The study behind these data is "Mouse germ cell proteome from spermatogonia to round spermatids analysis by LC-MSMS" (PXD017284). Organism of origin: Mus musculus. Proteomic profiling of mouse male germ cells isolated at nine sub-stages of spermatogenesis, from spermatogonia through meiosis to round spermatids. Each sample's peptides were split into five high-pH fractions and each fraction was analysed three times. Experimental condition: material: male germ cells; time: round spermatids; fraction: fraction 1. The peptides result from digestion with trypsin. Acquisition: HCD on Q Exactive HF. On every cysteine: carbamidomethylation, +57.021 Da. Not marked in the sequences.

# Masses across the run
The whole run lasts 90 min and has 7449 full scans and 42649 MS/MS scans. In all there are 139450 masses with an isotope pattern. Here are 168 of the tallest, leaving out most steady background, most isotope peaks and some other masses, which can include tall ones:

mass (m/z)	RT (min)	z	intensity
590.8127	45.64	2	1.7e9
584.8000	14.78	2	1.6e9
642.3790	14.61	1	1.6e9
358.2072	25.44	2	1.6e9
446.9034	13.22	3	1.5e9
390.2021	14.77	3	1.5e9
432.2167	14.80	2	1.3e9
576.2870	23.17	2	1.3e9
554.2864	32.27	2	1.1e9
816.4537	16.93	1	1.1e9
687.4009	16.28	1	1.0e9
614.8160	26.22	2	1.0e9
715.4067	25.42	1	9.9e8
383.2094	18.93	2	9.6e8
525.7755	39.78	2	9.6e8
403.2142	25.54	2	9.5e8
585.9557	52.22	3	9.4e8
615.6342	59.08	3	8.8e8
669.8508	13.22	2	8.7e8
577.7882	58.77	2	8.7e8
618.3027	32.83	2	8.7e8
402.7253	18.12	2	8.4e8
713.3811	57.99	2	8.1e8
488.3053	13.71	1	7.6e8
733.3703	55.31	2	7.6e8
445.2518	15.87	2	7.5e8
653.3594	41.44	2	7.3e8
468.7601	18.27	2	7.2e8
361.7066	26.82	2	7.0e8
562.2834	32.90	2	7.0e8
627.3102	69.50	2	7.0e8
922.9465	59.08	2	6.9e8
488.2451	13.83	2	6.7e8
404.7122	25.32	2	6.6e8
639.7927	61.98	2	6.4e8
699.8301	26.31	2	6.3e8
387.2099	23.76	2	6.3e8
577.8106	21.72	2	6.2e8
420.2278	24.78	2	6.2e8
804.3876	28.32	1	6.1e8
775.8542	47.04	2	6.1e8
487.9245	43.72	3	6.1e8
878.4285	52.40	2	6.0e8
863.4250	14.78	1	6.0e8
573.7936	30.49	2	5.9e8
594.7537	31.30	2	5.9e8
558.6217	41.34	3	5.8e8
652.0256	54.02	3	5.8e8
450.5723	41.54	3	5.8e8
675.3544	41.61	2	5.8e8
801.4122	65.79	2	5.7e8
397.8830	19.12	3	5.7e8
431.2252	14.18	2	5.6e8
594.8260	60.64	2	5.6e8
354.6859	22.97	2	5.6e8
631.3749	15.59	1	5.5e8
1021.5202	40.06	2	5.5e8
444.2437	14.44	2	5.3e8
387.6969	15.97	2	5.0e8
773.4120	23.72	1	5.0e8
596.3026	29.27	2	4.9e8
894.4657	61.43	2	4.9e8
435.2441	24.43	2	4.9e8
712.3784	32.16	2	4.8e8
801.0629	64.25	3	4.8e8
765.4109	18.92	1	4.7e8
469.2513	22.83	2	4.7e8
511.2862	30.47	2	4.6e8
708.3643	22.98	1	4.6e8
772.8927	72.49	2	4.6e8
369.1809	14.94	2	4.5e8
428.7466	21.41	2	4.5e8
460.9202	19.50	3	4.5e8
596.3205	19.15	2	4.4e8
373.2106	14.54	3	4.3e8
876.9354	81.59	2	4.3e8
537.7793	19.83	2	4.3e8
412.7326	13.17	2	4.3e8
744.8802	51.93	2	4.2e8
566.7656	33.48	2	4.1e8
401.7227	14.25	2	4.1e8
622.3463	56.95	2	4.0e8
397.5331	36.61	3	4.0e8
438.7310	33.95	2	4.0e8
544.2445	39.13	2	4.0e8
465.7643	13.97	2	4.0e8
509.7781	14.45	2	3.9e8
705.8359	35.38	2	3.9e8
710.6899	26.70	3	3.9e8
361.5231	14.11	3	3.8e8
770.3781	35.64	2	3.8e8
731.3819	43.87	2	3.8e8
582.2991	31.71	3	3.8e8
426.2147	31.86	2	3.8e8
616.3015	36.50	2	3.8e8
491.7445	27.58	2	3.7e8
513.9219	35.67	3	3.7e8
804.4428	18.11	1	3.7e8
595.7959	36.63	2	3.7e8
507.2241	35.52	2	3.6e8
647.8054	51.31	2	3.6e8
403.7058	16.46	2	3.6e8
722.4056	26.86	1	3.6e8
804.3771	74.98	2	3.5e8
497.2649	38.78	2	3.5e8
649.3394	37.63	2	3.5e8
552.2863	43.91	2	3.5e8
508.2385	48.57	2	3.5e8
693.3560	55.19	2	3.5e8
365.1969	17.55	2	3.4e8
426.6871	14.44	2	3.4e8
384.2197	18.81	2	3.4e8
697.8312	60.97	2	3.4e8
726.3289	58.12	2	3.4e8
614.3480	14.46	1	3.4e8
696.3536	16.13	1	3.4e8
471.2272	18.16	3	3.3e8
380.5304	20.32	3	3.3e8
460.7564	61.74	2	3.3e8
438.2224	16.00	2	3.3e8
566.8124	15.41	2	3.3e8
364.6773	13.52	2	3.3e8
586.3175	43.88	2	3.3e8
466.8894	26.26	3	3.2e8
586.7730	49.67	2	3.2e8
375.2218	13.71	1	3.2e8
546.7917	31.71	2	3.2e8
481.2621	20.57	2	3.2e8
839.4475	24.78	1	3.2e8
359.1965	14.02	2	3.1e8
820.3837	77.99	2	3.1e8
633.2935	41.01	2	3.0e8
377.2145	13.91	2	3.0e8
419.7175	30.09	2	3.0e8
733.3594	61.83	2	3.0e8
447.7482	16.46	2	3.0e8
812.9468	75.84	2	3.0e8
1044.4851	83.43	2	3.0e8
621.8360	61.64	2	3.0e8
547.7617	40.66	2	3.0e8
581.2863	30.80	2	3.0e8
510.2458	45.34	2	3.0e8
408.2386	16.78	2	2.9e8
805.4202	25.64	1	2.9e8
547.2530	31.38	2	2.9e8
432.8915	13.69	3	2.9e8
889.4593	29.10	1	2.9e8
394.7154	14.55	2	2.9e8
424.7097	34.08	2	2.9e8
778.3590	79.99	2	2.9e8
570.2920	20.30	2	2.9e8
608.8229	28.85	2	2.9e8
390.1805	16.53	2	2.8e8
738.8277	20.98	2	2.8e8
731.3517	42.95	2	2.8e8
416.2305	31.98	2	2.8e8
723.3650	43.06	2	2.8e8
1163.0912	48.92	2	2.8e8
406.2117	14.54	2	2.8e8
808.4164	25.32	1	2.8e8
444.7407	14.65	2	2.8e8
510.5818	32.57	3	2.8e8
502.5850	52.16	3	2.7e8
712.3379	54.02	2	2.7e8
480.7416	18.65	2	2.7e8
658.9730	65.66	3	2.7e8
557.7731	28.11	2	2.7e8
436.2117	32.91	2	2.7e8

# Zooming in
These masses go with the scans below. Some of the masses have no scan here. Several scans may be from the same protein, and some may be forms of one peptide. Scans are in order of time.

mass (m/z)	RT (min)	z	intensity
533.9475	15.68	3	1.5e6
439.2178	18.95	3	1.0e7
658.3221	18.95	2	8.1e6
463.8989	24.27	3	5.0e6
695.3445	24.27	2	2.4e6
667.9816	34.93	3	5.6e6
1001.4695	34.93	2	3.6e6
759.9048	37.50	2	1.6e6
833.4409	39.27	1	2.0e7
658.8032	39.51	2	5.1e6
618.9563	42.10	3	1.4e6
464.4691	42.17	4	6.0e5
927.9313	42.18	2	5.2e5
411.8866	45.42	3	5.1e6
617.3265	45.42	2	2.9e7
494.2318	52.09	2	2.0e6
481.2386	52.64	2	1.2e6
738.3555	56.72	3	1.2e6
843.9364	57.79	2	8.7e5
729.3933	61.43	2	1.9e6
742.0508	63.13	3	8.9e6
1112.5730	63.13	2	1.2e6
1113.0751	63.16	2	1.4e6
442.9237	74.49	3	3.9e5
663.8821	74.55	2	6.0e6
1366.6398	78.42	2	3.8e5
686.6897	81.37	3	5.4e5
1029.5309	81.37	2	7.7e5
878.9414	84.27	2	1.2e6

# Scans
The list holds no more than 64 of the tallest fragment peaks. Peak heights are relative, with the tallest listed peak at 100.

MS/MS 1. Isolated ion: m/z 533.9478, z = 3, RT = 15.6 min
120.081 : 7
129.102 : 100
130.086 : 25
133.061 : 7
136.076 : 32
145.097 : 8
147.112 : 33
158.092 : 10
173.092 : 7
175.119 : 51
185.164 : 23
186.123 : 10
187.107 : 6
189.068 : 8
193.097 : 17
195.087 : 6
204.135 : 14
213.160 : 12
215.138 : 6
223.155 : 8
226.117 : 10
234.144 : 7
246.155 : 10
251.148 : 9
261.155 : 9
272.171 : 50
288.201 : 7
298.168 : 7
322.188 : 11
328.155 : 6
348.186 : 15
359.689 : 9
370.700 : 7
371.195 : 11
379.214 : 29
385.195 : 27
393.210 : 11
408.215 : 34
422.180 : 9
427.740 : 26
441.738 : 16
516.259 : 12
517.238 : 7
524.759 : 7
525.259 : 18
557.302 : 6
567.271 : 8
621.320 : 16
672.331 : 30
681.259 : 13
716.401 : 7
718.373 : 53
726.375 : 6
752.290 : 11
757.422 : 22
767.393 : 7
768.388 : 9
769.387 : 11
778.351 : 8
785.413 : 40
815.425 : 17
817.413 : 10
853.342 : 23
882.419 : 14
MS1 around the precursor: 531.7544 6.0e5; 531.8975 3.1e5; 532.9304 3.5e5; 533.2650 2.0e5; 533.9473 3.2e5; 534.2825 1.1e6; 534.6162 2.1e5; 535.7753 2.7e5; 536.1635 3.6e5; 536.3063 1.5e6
Sequences that fit:
1. KEREELPPSSVSNK: confident, 99%
Matched peaks: 147.112 y1; 261.155 y2; 348.186 y3; 621.320 y6; 718.373 y7; 359.689 y7++; 815.425 y8; 408.215 y8++; 672.331 b5; 785.413 b6; 393.210 b6++; 441.738 b7++; 129.102 y1-H2O; 130.086 y1-NH3; 328.155 b5-NH3++; 768.388 b6-NH3; 757.422 a6

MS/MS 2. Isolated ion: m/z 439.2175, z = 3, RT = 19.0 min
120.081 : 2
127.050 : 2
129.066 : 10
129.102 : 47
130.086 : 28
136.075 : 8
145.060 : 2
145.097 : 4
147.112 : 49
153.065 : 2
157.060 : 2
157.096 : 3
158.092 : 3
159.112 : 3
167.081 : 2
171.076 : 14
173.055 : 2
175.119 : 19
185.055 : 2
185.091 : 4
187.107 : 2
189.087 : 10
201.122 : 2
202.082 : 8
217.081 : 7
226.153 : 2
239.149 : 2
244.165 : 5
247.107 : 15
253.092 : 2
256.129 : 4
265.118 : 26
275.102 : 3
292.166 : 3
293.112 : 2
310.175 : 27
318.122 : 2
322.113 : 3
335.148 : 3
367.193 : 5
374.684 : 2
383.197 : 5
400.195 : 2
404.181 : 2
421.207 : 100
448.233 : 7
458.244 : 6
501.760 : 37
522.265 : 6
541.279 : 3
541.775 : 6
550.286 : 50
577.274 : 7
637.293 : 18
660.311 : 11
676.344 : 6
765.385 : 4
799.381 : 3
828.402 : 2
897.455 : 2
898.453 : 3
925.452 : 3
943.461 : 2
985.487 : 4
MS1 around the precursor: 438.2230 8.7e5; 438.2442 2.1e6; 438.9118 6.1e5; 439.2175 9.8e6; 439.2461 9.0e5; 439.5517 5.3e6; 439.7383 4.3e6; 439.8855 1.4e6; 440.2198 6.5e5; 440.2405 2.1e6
Sequences that fit:
1. TDPSVRPMQER: confident, 99%
Matched peaks: 175.119 y1; 660.311 y5; 458.244 y7++; 501.760 y8++; 550.286 y9++; 367.193 y9+++; 217.081 b2; 158.092 y1-NH3; 799.381 y6-NH3; 400.195 y6-NH3++; 898.453 y7-NH3; 985.487 y8-NH3; 541.279 y9-H2O++; 541.775 y9-NH3++; 189.087 a2

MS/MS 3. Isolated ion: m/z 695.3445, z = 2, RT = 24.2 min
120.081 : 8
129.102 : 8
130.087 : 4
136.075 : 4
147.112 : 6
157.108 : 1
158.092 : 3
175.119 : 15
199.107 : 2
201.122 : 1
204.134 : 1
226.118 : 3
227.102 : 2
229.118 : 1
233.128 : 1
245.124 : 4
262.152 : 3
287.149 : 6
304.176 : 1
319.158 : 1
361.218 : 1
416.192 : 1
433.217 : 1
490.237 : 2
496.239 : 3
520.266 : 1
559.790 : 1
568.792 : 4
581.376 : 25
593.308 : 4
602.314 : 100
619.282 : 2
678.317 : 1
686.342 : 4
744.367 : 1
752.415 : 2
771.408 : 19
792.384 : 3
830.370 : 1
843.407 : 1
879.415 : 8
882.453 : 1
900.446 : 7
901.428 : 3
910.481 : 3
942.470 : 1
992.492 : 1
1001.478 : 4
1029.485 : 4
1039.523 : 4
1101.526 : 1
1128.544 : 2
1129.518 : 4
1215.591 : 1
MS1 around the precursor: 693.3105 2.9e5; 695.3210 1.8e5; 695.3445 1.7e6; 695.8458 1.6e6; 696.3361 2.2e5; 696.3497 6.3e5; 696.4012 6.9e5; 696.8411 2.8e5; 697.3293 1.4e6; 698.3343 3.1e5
Sequences that fit:
1. ADFREPNAQVSR: confident, 99%
Matched peaks: 175.119 y1; 262.152 y2; 361.218 y3; 771.408 y7; 900.446 y8; 602.314 y10++; 490.237 b4; 619.282 b5; 830.370 b7; 901.428 b8; 1029.485 b9; 1128.544 b10; 1215.591 b11; 157.108 y1-H2O; 158.092 y1-NH3; 245.124 y2-NH3; 882.453 y8-H2O; 1039.523 y9-NH3; 520.266 y9-NH3++; 593.308 y10-H2O++; 1001.478 a9; 686.342 p-H2O++; 199.107 internal-EP-CO; 227.102 internal-EP; 304.176 internal-FR; 433.217 internal-FRE; 120.081 immonium F

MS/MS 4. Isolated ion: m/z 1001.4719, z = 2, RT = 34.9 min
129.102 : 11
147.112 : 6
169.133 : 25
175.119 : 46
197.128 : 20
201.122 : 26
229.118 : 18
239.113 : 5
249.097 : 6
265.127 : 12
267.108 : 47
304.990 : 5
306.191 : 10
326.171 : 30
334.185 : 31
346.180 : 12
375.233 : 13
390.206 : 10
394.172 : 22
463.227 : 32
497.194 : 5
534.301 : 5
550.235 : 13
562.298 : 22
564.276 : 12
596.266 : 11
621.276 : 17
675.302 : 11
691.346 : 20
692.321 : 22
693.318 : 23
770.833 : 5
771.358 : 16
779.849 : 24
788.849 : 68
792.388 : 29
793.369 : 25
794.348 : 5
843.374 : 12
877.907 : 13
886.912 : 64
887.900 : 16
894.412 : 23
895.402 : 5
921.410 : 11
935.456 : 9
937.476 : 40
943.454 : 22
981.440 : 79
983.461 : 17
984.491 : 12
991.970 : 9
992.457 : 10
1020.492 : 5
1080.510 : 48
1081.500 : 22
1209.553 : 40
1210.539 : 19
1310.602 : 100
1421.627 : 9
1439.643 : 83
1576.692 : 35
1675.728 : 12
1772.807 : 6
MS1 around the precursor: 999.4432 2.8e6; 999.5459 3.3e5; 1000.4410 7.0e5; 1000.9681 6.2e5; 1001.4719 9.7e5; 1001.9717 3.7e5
Sequences that fit:
1. DIPVHETEVSTTAACSQR isolated at M+1: confident, 99%
Matched peaks: 175.119 y1; 390.206 y3; 550.235 y4; 621.276 y5; 692.321 y6; 793.369 y7; 894.412 y8; 981.440 y9; 1080.510 y10; 1209.553 y11; 1310.602 y12; 1439.643 y13; 1576.692 y14; 788.849 y14++; 1772.807 y16; 886.912 y16++; 943.454 y17++; 229.118 b2; 326.171 b3; 562.298 b5; 691.346 b6; 792.388 b7; 1020.492 b9; 596.266 y11-H2O++; 1421.627 y13-H2O; 779.849 y14-H2O++; 877.907 y16-H2O++; 201.122 a2; 534.301 a5; 991.970 p-H2O++; 992.457 p-NH3++; 169.133 internal-PV-CO; 197.128 internal-PV; 239.113 internal-HE-CO; 249.097 internal-HE-H2O; 267.108 internal-HE; 334.185 internal-PVH; 463.227 internal-PVHE; 497.194 internal-HETE; 564.276 internal-PVHET; 693.318 internal-PVHETE

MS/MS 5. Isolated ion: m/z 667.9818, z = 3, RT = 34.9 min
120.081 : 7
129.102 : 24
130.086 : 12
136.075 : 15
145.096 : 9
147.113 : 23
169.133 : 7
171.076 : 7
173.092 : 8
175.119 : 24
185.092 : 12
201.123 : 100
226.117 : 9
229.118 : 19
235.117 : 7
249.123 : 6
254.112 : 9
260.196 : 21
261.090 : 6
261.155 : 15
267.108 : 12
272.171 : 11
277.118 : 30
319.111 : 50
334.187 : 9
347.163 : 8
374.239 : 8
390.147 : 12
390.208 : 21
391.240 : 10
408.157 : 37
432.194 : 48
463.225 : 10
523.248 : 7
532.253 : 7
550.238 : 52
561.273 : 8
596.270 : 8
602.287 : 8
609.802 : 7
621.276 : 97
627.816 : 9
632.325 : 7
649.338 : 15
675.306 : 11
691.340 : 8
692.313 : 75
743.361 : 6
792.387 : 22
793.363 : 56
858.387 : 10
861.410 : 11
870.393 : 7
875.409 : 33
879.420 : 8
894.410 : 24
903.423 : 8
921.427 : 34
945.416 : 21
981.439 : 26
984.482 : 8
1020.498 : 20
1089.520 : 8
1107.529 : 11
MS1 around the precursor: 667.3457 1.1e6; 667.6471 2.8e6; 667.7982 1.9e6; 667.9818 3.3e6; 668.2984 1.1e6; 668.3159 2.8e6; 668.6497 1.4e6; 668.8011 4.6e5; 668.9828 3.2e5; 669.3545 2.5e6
Sequences that fit:
1. DIPVHETEVSTTAACSQR isolated at M+1: confident, 99%
Matched peaks: 175.119 y1; 390.208 y3; 550.238 y4; 621.276 y5; 692.313 y6; 793.363 y7; 894.410 y8; 981.439 y9; 229.118 b2; 691.340 b6; 792.387 b7; 921.427 b8; 1020.498 b9; 1107.529 b10; 267.108 y4-NH3++; 596.270 y11-H2O++; 903.423 b8-H2O; 1089.520 b10-H2O; 201.123 a2; 145.096 internal-TA-CO; 173.092 internal-TA; 334.187 internal-PVH; 390.147 internal-AACS

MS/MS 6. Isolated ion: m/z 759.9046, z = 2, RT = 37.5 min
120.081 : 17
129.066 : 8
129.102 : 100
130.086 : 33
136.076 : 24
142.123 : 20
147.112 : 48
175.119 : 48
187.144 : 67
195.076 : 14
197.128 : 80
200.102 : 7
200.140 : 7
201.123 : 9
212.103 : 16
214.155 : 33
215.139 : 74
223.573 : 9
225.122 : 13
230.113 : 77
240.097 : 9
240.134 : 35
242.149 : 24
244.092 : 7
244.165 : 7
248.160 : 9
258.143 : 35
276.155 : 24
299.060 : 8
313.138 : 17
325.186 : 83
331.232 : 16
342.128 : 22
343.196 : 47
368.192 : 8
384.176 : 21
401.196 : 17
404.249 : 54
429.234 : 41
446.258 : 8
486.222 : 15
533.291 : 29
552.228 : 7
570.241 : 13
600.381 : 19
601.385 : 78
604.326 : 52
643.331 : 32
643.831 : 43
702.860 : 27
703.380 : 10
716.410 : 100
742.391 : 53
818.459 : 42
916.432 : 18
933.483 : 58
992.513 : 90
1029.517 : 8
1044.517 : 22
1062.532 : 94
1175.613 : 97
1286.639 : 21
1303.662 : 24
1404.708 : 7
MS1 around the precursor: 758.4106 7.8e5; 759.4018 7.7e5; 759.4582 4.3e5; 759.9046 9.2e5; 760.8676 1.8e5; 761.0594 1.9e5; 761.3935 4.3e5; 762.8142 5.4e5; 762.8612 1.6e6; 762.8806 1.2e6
Sequences that fit:
1. ITQLEDTLAEKEK isolated at M+1: confident, 99%
Matched peaks: 147.112 y1; 276.155 y2; 404.249 y3; 533.291 y4; 604.326 y5; 818.459 y7; 933.483 y8; 1062.532 y9; 1175.613 y10; 1303.662 y11; 1404.708 y12; 702.860 y12++; 215.139 b2; 343.196 b3; 129.102 y1-H2O; 130.086 y1-NH3; 258.143 y2-H2O; 1044.517 y9-H2O; 1286.639 y11-NH3; 643.331 y11-H2O++; 643.831 y11-NH3++; 197.128 b2-H2O; 325.186 b3-H2O; 187.144 a2; 212.103 internal-TQ-H2O; 214.155 internal-QL-CO; 230.113 internal-TQ; 242.149 internal-QL

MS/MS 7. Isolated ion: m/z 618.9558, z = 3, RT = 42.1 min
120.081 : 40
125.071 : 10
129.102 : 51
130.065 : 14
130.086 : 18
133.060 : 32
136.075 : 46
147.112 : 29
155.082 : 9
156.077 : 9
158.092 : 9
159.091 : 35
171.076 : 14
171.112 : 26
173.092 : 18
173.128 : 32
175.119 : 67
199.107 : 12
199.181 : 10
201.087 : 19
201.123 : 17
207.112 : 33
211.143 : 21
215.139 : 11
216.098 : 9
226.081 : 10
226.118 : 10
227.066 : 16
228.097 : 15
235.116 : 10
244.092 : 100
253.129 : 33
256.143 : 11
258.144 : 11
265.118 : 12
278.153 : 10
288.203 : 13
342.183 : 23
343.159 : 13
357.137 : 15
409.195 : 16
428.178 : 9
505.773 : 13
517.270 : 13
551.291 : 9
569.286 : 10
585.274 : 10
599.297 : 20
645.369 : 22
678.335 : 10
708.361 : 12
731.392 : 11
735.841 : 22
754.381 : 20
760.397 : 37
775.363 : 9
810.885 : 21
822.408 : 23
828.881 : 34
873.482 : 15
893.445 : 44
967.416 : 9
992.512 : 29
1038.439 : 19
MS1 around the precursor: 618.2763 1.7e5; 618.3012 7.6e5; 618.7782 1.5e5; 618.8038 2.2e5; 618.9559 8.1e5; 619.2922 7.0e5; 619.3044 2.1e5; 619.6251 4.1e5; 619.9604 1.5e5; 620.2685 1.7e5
Sequences that fit:
1. TPWDETDHIDKINDR: confident, 99%
Matched peaks: 175.119 y1; 517.270 y4; 645.369 y5; 760.397 y6; 873.482 y7; 505.773 y8++; 678.335 y11++; 735.841 y12++; 828.881 y13++; 585.274 y14+++; 199.107 b2; 158.092 y1-NH3; 992.512 y8-H2O; 171.112 a2; 343.159 internal-IND; 159.091 immonium W

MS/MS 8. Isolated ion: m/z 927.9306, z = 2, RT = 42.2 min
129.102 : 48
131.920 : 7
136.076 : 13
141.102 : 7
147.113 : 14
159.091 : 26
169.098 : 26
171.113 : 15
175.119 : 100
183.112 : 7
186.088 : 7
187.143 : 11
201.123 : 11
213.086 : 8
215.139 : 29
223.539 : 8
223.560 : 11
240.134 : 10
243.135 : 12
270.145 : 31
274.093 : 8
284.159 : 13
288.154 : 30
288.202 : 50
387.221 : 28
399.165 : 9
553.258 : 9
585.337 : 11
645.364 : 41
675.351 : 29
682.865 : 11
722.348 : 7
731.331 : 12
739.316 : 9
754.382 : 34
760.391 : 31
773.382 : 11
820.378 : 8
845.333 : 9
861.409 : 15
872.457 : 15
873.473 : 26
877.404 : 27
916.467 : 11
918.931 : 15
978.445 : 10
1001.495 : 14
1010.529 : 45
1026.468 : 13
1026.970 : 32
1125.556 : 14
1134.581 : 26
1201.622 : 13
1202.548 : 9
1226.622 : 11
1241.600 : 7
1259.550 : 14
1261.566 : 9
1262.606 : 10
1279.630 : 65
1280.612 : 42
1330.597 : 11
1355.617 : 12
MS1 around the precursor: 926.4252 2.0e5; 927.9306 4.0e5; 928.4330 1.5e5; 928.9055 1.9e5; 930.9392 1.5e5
Same neutral mass as scan 7, in a different charge state and at about the same time. The peaks in common include that scan's y1, y5, y6 and y7.
Sequences that fit:
1. TPWDETDHIDKINDR: confident, 99%
Matched peaks: 175.119 y1; 645.364 y5; 760.391 y6; 873.473 y7; 1010.529 y8; 1125.556 y9; 877.404 y14++; 845.333 b7; 171.113 a2; 918.931 p-H2O++; 399.165 internal-PWD; 159.091 immonium W

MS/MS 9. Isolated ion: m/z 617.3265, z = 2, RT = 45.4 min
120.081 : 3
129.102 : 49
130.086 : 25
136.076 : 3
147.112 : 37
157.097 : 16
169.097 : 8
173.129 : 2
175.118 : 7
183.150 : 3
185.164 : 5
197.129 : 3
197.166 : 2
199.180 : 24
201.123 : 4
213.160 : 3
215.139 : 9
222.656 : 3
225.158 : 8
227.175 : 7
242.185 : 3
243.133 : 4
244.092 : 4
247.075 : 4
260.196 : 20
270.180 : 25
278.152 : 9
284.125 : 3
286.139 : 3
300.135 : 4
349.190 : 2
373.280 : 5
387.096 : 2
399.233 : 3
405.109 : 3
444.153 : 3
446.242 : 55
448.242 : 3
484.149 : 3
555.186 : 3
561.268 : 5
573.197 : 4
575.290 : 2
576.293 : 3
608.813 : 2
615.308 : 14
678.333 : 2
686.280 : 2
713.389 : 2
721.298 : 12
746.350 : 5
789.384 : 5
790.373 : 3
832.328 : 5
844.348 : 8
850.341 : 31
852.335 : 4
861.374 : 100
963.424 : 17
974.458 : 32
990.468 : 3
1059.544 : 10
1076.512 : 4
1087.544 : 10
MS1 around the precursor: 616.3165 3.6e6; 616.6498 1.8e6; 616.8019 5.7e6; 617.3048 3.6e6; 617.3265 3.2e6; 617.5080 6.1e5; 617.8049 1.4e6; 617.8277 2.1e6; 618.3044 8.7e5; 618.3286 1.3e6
Sequences that fit:
1. RLESEMDILK: confident, 99%
Matched peaks: 147.112 y1; 260.196 y2; 373.280 y3; 399.233 b3; 615.308 b5; 746.350 b6; 861.374 b7; 974.458 b8; 1087.544 b9; 129.102 y1-H2O; 130.086 y1-NH3; 242.185 y2-H2O; 1059.544 y9-H2O; 844.348 b7-NH3; 608.813 p-NH3++; 199.180 internal-IL-CO; 215.139 internal-LE-CO; 227.175 internal-IL; 243.133 internal-LE; 247.075 internal-MD
Likely interfering peptide: GVLIECDPAMK, charge 2, m/z 616.80; its peaks: 157.097 b2; 270.180 b3; 278.152 y2; 349.190 y3; 446.242 y4; 561.268 y5; 721.298 y6; 850.341 y7; 963.424 y8; 1076.512 y9

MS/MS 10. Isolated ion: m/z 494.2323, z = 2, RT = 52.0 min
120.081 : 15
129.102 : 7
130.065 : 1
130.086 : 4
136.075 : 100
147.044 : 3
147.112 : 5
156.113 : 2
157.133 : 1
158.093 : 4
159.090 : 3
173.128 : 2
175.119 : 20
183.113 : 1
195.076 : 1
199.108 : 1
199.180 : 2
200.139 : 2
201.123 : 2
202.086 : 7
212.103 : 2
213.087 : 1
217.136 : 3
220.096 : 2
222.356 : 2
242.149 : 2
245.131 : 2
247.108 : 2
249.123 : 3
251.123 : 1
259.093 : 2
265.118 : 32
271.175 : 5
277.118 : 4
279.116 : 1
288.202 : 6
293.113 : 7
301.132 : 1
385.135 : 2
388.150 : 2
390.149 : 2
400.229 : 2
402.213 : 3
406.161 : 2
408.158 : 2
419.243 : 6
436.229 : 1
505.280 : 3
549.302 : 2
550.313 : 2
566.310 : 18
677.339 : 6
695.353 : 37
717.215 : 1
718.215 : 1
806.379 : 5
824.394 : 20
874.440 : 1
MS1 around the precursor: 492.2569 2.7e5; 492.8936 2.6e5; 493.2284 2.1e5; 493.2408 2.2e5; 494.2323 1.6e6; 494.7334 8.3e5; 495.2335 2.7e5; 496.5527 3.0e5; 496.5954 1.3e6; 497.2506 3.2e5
Sequences that fit:
1. YEEFMLR: confident, 99%
Matched peaks: 175.119 y1; 288.202 y2; 419.243 y3; 566.310 y4; 695.353 y5; 824.394 y6; 293.113 b2; 158.093 y1-NH3; 271.175 y2-NH3; 402.213 y3-NH3; 677.339 y5-H2O; 806.379 y6-H2O; 265.118 a2; 217.136 internal-ML-CO; 245.131 internal-ML; 249.123 internal-EF-CO; 251.123 internal-FM-CO; 259.093 internal-EE; 277.118 internal-EF; 279.116 internal-FM; 388.150 internal-EEF-H2O; 390.149 internal-EFM-H2O; 406.161 internal-EEF; 408.158 internal-EFM; 120.081 immonium F; 136.075 immonium Y

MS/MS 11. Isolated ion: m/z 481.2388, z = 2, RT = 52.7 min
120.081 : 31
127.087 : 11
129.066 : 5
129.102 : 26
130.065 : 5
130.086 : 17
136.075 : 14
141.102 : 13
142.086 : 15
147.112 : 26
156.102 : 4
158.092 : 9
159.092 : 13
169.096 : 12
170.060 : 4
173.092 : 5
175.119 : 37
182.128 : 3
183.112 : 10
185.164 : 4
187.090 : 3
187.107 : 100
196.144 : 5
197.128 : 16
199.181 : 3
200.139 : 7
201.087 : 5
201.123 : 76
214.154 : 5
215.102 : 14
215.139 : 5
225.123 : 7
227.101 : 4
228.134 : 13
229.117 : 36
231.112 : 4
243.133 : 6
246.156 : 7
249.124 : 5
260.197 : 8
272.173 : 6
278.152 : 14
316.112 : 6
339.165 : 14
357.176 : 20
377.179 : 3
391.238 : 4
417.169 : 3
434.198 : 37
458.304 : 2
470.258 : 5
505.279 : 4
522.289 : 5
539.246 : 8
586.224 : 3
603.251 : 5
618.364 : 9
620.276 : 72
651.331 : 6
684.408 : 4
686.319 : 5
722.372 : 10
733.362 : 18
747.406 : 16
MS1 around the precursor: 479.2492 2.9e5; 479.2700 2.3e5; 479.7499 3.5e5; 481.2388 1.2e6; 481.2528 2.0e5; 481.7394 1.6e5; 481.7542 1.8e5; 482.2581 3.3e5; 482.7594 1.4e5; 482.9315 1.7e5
Sequences that fit:
1. DLIWGSDR: confident, 99%
Matched peaks: 175.119 y1; 377.179 y3; 434.198 y4; 620.276 y5; 733.362 y6; 229.117 b2; 158.092 y1-NH3; 417.169 y4-NH3; 603.251 y5-NH3; 201.123 a2; 159.092 immonium W

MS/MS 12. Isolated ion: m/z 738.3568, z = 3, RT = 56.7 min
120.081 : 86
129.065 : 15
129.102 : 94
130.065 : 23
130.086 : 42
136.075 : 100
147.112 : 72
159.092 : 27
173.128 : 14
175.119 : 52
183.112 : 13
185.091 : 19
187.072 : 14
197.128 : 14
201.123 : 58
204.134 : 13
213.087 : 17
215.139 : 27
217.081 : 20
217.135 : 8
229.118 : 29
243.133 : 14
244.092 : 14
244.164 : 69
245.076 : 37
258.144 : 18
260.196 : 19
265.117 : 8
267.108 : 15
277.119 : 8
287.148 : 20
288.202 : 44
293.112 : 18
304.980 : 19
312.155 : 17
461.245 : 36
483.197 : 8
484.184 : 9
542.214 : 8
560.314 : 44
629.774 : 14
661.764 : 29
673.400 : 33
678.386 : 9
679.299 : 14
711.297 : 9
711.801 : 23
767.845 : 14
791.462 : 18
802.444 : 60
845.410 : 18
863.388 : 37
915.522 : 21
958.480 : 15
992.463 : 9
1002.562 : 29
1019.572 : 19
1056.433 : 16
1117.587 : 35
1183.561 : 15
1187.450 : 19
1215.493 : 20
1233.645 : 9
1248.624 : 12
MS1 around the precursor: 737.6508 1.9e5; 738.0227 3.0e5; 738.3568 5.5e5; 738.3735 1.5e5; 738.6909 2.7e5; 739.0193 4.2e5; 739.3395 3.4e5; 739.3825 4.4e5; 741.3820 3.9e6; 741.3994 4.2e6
Sequences that fit:
1. TDM[+15.9949]EHLSPEHEVILSSMIK isolated at M+1: probable, 90%
Matched peaks: 147.112 y1; 260.196 y2; 678.386 y6; 791.462 y7; 1019.572 y9; 217.081 b2; 1056.433 b9; 661.764 b11++; 711.297 b12++; 767.845 b13++; 129.102 y1-H2O; 130.086 y1-NH3; 461.245 y4-NH3; 1002.562 y9-NH3; 679.299 b6-CH4SO; 863.388 b8-CH4SO; 711.801 b12++ isotope

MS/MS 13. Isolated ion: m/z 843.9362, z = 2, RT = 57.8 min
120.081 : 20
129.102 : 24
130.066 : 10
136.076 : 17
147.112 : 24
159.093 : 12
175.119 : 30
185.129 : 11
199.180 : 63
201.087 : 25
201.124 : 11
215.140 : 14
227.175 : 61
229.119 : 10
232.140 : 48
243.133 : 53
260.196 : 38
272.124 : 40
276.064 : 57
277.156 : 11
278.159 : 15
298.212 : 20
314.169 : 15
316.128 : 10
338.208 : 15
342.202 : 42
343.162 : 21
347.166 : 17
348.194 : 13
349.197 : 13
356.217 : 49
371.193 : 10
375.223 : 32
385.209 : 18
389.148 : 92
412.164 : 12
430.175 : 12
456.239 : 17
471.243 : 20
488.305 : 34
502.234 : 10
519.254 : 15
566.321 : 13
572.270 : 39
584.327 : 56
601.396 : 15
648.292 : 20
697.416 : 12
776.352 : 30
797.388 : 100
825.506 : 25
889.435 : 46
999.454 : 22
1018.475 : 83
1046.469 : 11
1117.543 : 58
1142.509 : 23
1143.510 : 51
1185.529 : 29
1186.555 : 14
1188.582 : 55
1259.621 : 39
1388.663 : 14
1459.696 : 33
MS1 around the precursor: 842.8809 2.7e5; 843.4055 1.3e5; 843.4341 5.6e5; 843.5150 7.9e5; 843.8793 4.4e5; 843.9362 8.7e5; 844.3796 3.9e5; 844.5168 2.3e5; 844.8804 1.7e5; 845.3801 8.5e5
Sequences that fit:
1. LLAEAAVELQEENTR isolated at M+1: confident, 99%
Matched peaks: 175.119 y1; 519.254 y4; 648.292 y5; 776.352 y6; 889.435 y7; 1018.475 y8; 1117.543 y9; 1188.582 y10; 1259.621 y11; 1388.663 y12; 1459.696 y13; 227.175 b2; 298.212 b3; 199.180 a2; 272.124 internal-AEA; 314.169 internal-LAE; 342.202 internal-VEL; 343.162 internal-AEAA; 371.193 internal-ELQ; 385.209 internal-LAEA

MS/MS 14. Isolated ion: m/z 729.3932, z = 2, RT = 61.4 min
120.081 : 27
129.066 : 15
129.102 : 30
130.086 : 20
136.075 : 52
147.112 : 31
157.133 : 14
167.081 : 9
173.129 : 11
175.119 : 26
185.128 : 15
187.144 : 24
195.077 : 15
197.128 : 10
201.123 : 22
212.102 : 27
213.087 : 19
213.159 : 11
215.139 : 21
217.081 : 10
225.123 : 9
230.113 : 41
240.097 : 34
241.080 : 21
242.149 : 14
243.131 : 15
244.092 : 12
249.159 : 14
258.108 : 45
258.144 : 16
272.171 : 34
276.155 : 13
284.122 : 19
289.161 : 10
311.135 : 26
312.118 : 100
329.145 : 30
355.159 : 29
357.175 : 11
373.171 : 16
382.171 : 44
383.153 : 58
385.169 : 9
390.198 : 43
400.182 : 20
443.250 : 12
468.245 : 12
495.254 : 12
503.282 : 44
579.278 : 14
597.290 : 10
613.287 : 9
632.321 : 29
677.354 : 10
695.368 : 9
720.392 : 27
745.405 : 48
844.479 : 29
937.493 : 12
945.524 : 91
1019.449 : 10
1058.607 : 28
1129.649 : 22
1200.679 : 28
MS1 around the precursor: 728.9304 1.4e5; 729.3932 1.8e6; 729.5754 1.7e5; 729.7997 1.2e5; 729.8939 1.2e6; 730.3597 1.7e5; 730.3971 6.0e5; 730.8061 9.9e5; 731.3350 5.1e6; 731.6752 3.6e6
Sequences that fit:
1. QEAAITVLELNEK: confident, 99%
Matched peaks: 147.112 y1; 276.155 y2; 390.198 y3; 503.282 y4; 632.321 y5; 745.405 y6; 844.479 y7; 945.524 y8; 1058.607 y9; 1129.649 y10; 1200.679 y11; 258.108 b2; 329.145 b3; 400.182 b4; 129.102 y1-H2O; 130.086 y1-NH3; 258.144 y2-H2O; 373.171 y3-NH3; 240.097 b2-H2O; 241.080 b2-NH3; 311.135 b3-H2O; 312.118 b3-NH3; 382.171 b4-H2O; 383.153 b4-NH3; 495.254 b5-H2O; 597.290 b6-NH3; 695.368 b7-H2O; 937.493 b9-H2O; 230.113 a2; 720.392 p-H2O++; 157.133 internal-AI-CO; 173.129 internal-TV-CO; 185.128 internal-AI; 187.144 internal-IT-CO; 197.128 internal-IT-H2O; 201.123 internal-TV; 213.159 internal-VL; 215.139 internal-IT; 244.092 internal-NE; 357.175 internal-ELN; 443.250 internal-TVLE

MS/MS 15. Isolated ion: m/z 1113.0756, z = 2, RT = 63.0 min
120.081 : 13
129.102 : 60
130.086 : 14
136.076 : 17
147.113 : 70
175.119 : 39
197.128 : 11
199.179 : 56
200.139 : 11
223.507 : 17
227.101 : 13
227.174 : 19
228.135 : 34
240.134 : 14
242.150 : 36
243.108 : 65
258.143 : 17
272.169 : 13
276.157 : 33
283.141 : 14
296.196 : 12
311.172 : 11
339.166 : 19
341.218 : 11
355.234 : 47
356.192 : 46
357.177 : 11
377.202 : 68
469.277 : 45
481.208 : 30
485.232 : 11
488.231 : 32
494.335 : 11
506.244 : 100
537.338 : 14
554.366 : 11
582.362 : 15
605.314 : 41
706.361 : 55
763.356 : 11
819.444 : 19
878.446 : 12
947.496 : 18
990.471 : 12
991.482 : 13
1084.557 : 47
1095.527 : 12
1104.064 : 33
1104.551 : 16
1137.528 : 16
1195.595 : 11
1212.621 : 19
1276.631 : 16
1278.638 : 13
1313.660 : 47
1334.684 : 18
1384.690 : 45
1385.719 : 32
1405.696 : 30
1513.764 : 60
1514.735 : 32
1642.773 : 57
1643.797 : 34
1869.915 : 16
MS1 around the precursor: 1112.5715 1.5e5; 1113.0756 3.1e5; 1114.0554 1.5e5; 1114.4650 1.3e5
Sequences that fit:
1. LLQNLEEATQHQLTVETEK isolated at M+1: confident, 99%
Matched peaks: 147.113 y1; 276.157 y2; 377.202 y3; 506.244 y4; 605.314 y5; 706.361 y6; 819.444 y7; 947.496 y8; 1084.557 y9; 1212.621 y10; 1313.660 y11; 1384.690 y12; 1513.764 y13; 1642.773 y14; 878.446 y15++; 1869.915 y16; 227.174 b2; 355.234 b3; 469.277 b4; 582.362 b5; 1405.696 b12; 129.102 y1-H2O; 130.086 y1-NH3; 258.143 y2-H2O; 488.231 y4-H2O; 1195.595 y10-NH3; 990.471 y17-H2O++; 199.179 a2; 554.366 a5; 1104.064 p-NH3++; 200.139 internal-NL-CO; 228.135 internal-NL; 242.150 internal-LQ; 243.108 internal-QN; 339.166 internal-NLE-H2O; 356.192 internal-LQN; 357.177 internal-NLE; 485.232 internal-QNLE

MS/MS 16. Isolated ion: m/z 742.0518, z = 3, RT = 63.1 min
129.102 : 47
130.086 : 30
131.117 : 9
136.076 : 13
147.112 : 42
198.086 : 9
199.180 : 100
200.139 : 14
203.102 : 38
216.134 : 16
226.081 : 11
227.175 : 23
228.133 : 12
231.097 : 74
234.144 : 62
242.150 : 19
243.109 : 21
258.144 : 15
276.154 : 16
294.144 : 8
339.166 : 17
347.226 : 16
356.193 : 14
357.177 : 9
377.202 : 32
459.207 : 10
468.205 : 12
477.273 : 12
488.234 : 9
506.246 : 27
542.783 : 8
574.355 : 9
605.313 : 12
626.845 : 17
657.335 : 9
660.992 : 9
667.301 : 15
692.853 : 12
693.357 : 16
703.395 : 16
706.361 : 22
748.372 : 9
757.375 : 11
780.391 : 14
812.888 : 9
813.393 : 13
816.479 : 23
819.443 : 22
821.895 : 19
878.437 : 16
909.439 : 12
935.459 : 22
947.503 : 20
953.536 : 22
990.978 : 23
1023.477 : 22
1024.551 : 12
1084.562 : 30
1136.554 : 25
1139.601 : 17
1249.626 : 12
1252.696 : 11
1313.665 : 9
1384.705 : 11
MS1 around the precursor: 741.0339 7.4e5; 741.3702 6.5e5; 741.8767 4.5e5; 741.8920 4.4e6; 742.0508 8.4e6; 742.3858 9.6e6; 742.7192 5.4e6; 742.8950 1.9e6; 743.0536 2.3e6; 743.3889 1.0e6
Sequences that fit:
1. LLQNLEEATQHQLTVETEK: confident, 99%
Matched peaks: 147.112 y1; 276.154 y2; 377.202 y3; 506.246 y4; 605.313 y5; 706.361 y6; 819.443 y7; 947.503 y8; 1084.562 y9; 542.783 y9++; 1313.665 y11; 657.335 y11++; 1384.705 y12; 692.853 y12++; 757.375 y13++; 821.895 y14++; 878.437 y15++; 935.459 y16++; 227.175 b2; 129.102 y1-H2O; 130.086 y1-NH3; 258.144 y2-H2O; 488.234 y4-H2O; 748.372 y13-H2O++; 812.888 y14-H2O++; 813.393 y14-NH3++; 990.978 y17-NH3++; 199.180 a2; 200.139 internal-NL-CO; 228.133 internal-NL; 242.150 internal-LQ; 243.109 internal-QN; 339.166 internal-NLE-H2O; 356.193 internal-LQN; 357.177 internal-NLE; 693.357 y12++ isotope
Likely interfering peptide: TELDAHLENLLSK, charge 2, m/z 741.89; its peaks: 231.097 b2; 234.144 y2; 347.226 y3; 459.207 b4; 574.355 y5; 667.301 b6; 703.395 y6; 780.391 b7; 816.479 y7; 953.536 y8; 1023.477 b9; 1136.554 b10; 1139.601 y10

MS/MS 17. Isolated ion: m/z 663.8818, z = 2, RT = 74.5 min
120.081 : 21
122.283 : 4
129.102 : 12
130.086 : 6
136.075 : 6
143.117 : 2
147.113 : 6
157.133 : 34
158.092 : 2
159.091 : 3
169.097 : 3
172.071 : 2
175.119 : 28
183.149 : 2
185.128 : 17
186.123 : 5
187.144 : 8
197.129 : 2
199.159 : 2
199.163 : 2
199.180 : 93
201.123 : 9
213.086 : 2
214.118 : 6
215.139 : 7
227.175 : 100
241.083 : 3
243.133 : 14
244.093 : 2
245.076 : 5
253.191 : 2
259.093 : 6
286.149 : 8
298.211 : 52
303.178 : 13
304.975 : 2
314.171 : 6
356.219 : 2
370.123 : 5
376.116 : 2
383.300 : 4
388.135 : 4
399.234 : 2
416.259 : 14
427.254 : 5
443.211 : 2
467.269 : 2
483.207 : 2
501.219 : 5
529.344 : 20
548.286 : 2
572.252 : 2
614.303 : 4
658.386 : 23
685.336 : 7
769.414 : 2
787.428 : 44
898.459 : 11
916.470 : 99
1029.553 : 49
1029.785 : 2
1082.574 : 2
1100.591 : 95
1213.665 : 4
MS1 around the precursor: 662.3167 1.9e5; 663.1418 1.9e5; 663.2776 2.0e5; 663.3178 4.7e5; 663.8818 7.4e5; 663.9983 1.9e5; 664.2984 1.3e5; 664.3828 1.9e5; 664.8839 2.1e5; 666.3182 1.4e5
Sequences that fit:
1. LLAIEEELIQR: confident, 99%
Matched peaks: 175.119 y1; 303.178 y2; 416.259 y3; 529.344 y4; 658.386 y5; 787.428 y6; 916.470 y7; 1029.553 y8; 1100.591 y9; 1213.665 y10; 227.175 b2; 298.211 b3; 158.092 y1-NH3; 286.149 y2-NH3; 399.234 y3-NH3; 769.414 y6-H2O; 898.459 y7-H2O; 1082.574 y9-H2O; 199.180 a2; 157.133 internal-LA-CO; 185.128 internal-LA; 215.139 internal-IE-CO; 241.083 internal-EE-H2O; 243.133 internal-IE; 259.093 internal-EE; 314.171 internal-AIE; 356.219 internal-ELI; 370.123 internal-EEE-H2O; 388.135 internal-EEE; 427.254 internal-LAIE; 443.211 internal-AIEE; 501.219 internal-IEEE

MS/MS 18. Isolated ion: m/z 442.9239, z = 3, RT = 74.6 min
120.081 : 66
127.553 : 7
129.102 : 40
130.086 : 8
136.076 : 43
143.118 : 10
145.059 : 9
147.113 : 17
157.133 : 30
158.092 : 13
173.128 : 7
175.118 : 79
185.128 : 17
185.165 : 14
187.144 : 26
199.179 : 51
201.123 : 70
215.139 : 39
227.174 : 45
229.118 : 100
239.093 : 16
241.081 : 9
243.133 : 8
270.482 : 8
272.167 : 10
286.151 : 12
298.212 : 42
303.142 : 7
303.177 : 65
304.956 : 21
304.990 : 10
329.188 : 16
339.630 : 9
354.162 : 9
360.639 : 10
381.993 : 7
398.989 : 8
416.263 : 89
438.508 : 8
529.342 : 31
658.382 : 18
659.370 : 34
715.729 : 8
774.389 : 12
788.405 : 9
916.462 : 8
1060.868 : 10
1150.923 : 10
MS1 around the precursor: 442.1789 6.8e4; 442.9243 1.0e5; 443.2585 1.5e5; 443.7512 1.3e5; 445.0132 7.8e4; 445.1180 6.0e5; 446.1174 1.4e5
Same neutral mass as scan 17, at another charge and at about the same time. Shared peaks include scan 17's b2, b3, y1, y2, y3, y4, y5 and y7.
Sequences that fit:
1. LLAIEEELIQR: confident, 99%
Matched peaks: 175.118 y1; 303.177 y2; 416.263 y3; 529.342 y4; 658.382 y5; 916.462 y7; 227.174 b2; 298.212 b3; 158.092 y1-NH3; 286.151 y2-NH3; 199.179 a2

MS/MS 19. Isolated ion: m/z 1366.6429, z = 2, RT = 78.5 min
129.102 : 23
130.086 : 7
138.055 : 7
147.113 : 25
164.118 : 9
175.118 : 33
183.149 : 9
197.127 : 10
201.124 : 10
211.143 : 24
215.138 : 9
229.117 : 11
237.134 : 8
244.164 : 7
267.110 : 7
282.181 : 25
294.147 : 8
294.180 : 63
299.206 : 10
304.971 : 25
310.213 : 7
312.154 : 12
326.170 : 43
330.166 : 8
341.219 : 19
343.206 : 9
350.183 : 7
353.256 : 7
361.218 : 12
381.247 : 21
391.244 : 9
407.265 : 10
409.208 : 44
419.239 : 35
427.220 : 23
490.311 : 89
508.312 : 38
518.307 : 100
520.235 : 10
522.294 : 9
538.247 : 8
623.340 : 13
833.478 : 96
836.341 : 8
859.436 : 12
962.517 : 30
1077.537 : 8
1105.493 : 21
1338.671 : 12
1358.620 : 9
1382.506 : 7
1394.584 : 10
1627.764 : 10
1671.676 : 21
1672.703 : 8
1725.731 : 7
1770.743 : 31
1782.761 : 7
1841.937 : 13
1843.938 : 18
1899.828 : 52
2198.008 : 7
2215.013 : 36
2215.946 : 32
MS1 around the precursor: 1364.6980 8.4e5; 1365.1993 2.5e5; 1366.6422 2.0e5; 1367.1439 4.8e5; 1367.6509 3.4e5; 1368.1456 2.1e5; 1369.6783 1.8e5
Sequences that fit:
1. VPLAHPEDMDSSDNYVEPLDTIFK: confident, 99%
Matched peaks: 147.113 y1; 294.180 y2; 407.265 y3; 508.312 y4; 623.340 y5; 833.478 y7; 962.517 y8; 1338.671 y11; 1627.764 y14; 2215.013 y19; 197.127 b2; 310.213 b3; 381.247 b4; 518.307 b5; 859.436 b8; 1105.493 b10; 1394.584 b13; 1671.676 b15; 836.341 b15++; 1770.743 b16; 1899.828 b17; 129.102 y1-H2O; 130.086 y1-NH3; 490.311 y4-H2O; 353.256 a4; 183.149 internal-PL-CO; 201.124 internal-VE-CO; 211.143 internal-PL; 215.138 internal-TI; 229.117 internal-VE; 282.181 internal-PLA; 312.154 internal-LDT-H2O; 326.170 internal-VEP; 330.166 internal-LDT; 419.239 internal-PLAH; 427.220 internal-PLDT

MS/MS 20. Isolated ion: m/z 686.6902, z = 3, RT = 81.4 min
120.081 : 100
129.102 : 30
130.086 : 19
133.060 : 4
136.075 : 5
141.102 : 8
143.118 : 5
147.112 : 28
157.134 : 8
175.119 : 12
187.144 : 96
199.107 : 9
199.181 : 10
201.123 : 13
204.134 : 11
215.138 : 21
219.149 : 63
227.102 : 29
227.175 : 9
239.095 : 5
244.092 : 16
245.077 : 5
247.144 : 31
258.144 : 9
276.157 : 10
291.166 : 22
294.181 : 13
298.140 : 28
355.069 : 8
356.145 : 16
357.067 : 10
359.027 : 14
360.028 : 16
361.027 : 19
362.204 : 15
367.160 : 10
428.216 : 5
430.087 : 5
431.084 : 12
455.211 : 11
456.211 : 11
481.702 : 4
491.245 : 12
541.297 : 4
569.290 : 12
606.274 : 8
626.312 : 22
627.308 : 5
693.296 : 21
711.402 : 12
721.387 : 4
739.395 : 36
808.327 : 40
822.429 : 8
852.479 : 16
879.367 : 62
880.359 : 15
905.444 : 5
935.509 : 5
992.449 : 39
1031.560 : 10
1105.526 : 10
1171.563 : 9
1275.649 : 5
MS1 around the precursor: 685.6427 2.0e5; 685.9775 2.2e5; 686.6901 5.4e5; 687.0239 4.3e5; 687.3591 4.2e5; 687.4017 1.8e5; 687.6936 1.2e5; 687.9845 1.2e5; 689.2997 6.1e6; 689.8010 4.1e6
Sequences that fit:
1. TIPEASALGLILADSDEASGK: confident, 99%
Matched peaks: 147.112 y1; 204.134 y2; 291.166 y3; 362.204 y4; 491.245 y5; 606.274 y6; 693.296 y7; 808.327 y8; 879.367 y9; 992.449 y10; 1105.526 y11; 1275.649 y13; 215.138 b2; 129.102 y1-H2O; 130.086 y1-NH3; 721.387 y15-H2O++; 294.181 b3-H2O; 822.429 b9-H2O; 935.509 b10-H2O; 187.144 a2; 298.140 internal-PEA; 456.211 internal-PEASA; 569.290 internal-PEASAL

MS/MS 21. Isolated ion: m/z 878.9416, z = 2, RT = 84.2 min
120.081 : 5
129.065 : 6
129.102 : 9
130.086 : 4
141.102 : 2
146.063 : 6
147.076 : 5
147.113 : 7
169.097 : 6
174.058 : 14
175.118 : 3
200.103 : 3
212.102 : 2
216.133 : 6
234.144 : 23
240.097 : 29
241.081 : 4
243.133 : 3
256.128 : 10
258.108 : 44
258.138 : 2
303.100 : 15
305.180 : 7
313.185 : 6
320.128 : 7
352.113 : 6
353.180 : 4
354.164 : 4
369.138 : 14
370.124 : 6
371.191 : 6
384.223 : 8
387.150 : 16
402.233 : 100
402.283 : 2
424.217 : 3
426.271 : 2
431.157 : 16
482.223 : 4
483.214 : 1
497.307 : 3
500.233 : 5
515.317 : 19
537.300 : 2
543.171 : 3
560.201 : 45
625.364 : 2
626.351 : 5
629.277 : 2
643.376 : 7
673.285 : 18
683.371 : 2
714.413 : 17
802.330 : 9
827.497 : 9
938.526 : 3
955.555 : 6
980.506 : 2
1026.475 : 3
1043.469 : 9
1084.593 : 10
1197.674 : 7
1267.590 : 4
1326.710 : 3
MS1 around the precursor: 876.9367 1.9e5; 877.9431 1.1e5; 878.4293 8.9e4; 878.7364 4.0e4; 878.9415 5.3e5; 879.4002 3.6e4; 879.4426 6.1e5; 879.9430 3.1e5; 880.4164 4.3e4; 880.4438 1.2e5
Sequences that fit:
1. [+42.0106]-MEQELEQLAQLPASK: confident, 99%
Matched peaks: 147.113 y1; 234.144 y2; 305.180 y3; 402.233 y4; 515.317 y5; 643.376 y6; 714.413 y7; 827.497 y8; 955.555 y9; 1084.593 y10; 1197.674 y11; 174.058 b1; 303.100 b2; 431.157 b3; 560.201 b4; 673.285 b5; 802.330 b6; 1043.469 b8; 129.102 y1-H2O; 130.086 y1-NH3; 216.133 y2-H2O; 384.223 y4-H2O; 497.307 y5-H2O; 625.364 y6-H2O; 626.351 y6-NH3; 938.526 y9-NH3; 543.171 b4-NH3; 146.063 a1; 141.102 internal-PA-CO; 169.097 internal-PA; 200.103 internal-AQ; 240.097 internal-EQ-H2O; 243.133 internal-EL; 256.128 internal-PAS; 258.108 internal-EQ; 313.185 internal-QLA; 353.180 internal-QEL-H2O; 369.138 internal-EQE-H2O; 371.191 internal-QEL; 387.150 internal-EQE; 426.271 internal-LAQL; 500.233 internal-EQEL

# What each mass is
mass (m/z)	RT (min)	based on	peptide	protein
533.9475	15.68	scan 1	KEREELPPSSVSNK	Relch
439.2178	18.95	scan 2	TDPSVRPMQER	Ociad1
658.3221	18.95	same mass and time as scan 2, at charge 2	TDPSVRPMQER	Ociad1
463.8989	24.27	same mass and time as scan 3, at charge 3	ADFREPNAQVSR	Ociad1
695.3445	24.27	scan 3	ADFREPNAQVSR	Ociad1
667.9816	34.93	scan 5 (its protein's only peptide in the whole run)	DIPVHETEVSTTAACSQR isolated at M+1	Uncharacterized protein (Q3V0Y3) (rests on one peptide)
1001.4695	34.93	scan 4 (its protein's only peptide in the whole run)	DIPVHETEVSTTAACSQR isolated at M+1	Uncharacterized protein (Q3V0Y3) (rests on one peptide)
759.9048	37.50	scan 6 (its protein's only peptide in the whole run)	ITQLEDTLAEKEK isolated at M+1	Ccdc192 (rests on one peptide)
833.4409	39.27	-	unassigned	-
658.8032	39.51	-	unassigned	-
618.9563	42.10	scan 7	TPWDETDHIDKINDR	Arhgap5
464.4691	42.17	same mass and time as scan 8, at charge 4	TPWDETDHIDKINDR	Arhgap5
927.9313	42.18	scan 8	TPWDETDHIDKINDR	Arhgap5
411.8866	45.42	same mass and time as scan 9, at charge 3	RLESEMDILK	Relch
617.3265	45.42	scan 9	RLESEMDILK	Relch
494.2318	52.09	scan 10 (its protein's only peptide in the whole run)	YEEFMLR	Rnf19b (or a close relative) (rests on one peptide)
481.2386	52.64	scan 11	DLIWGSDR	Armc9
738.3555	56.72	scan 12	TDM[+15.9949]EHLSPEHEVILSSMIK isolated at M+1	Relch
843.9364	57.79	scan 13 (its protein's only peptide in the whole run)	LLAEAAVELQEENTR isolated at M+1	Zfyve19 (rests on one peptide)
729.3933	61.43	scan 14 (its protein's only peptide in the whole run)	QEAAITVLELNEK	Ccdc192 (rests on one peptide)
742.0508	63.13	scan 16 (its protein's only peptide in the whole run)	LLQNLEEATQHQLTVETEK	Uncharacterized protein (Q3V0Y3) (rests on one peptide)
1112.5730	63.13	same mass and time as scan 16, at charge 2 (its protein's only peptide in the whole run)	LLQNLEEATQHQLTVETEK	Uncharacterized protein (Q3V0Y3) (rests on one peptide)
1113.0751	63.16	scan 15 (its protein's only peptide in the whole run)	LLQNLEEATQHQLTVETEK isolated at M+1	Uncharacterized protein (Q3V0Y3) (rests on one peptide)
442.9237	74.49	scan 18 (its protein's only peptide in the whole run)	LLAIEEELIQR	Eno4 (rests on one peptide)
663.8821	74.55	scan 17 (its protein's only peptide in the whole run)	LLAIEEELIQR	Eno4 (rests on one peptide)
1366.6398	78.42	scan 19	VPLAHPEDMDSSDNYVEPLDTIFK	Arhgap5
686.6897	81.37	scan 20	TIPEASALGLILADSDEASGK	Pan2
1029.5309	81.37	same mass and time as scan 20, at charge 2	TIPEASALGLILADSDEASGK	Pan2
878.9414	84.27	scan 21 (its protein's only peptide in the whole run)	[+42.0106]-MEQELEQLAQLPASK	Rnf220 (rests on one peptide)

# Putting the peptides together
- Scans 1, 9 and 12: 3 peptides of RAB11-binding protein RELCH (Relch, Q148V7). These scans cover residues 382-391, 460-473 and 1143-1161 of its 1216 residues.
- Scans 2 and 3: 2 peptides of OCIA domain-containing protein 1 (Ociad1, Q9CRD0). These scans cover residues 5-16 and 220-230 of its 247 residues.
- Scans 4, 5, 15 and 16: 2 peptides of Uncharacterized protein (Gm6653, Q3V0Y3). These scans cover residues 49-66 and 141-159 of its 191 residues.
- Scans 6 and 14: 2 peptides of Uncharacterized protein (Ccdc192, Q9DAG0). These scans cover residues 172-184 and 235-247 of its 271 residues.
- Scans 7, 8 and 19: 2 peptides of Rho GTPase-activating protein 5 (Arhgap5, P97393). These scans cover residues 384-398 and 1077-1100 of its 1503 residues.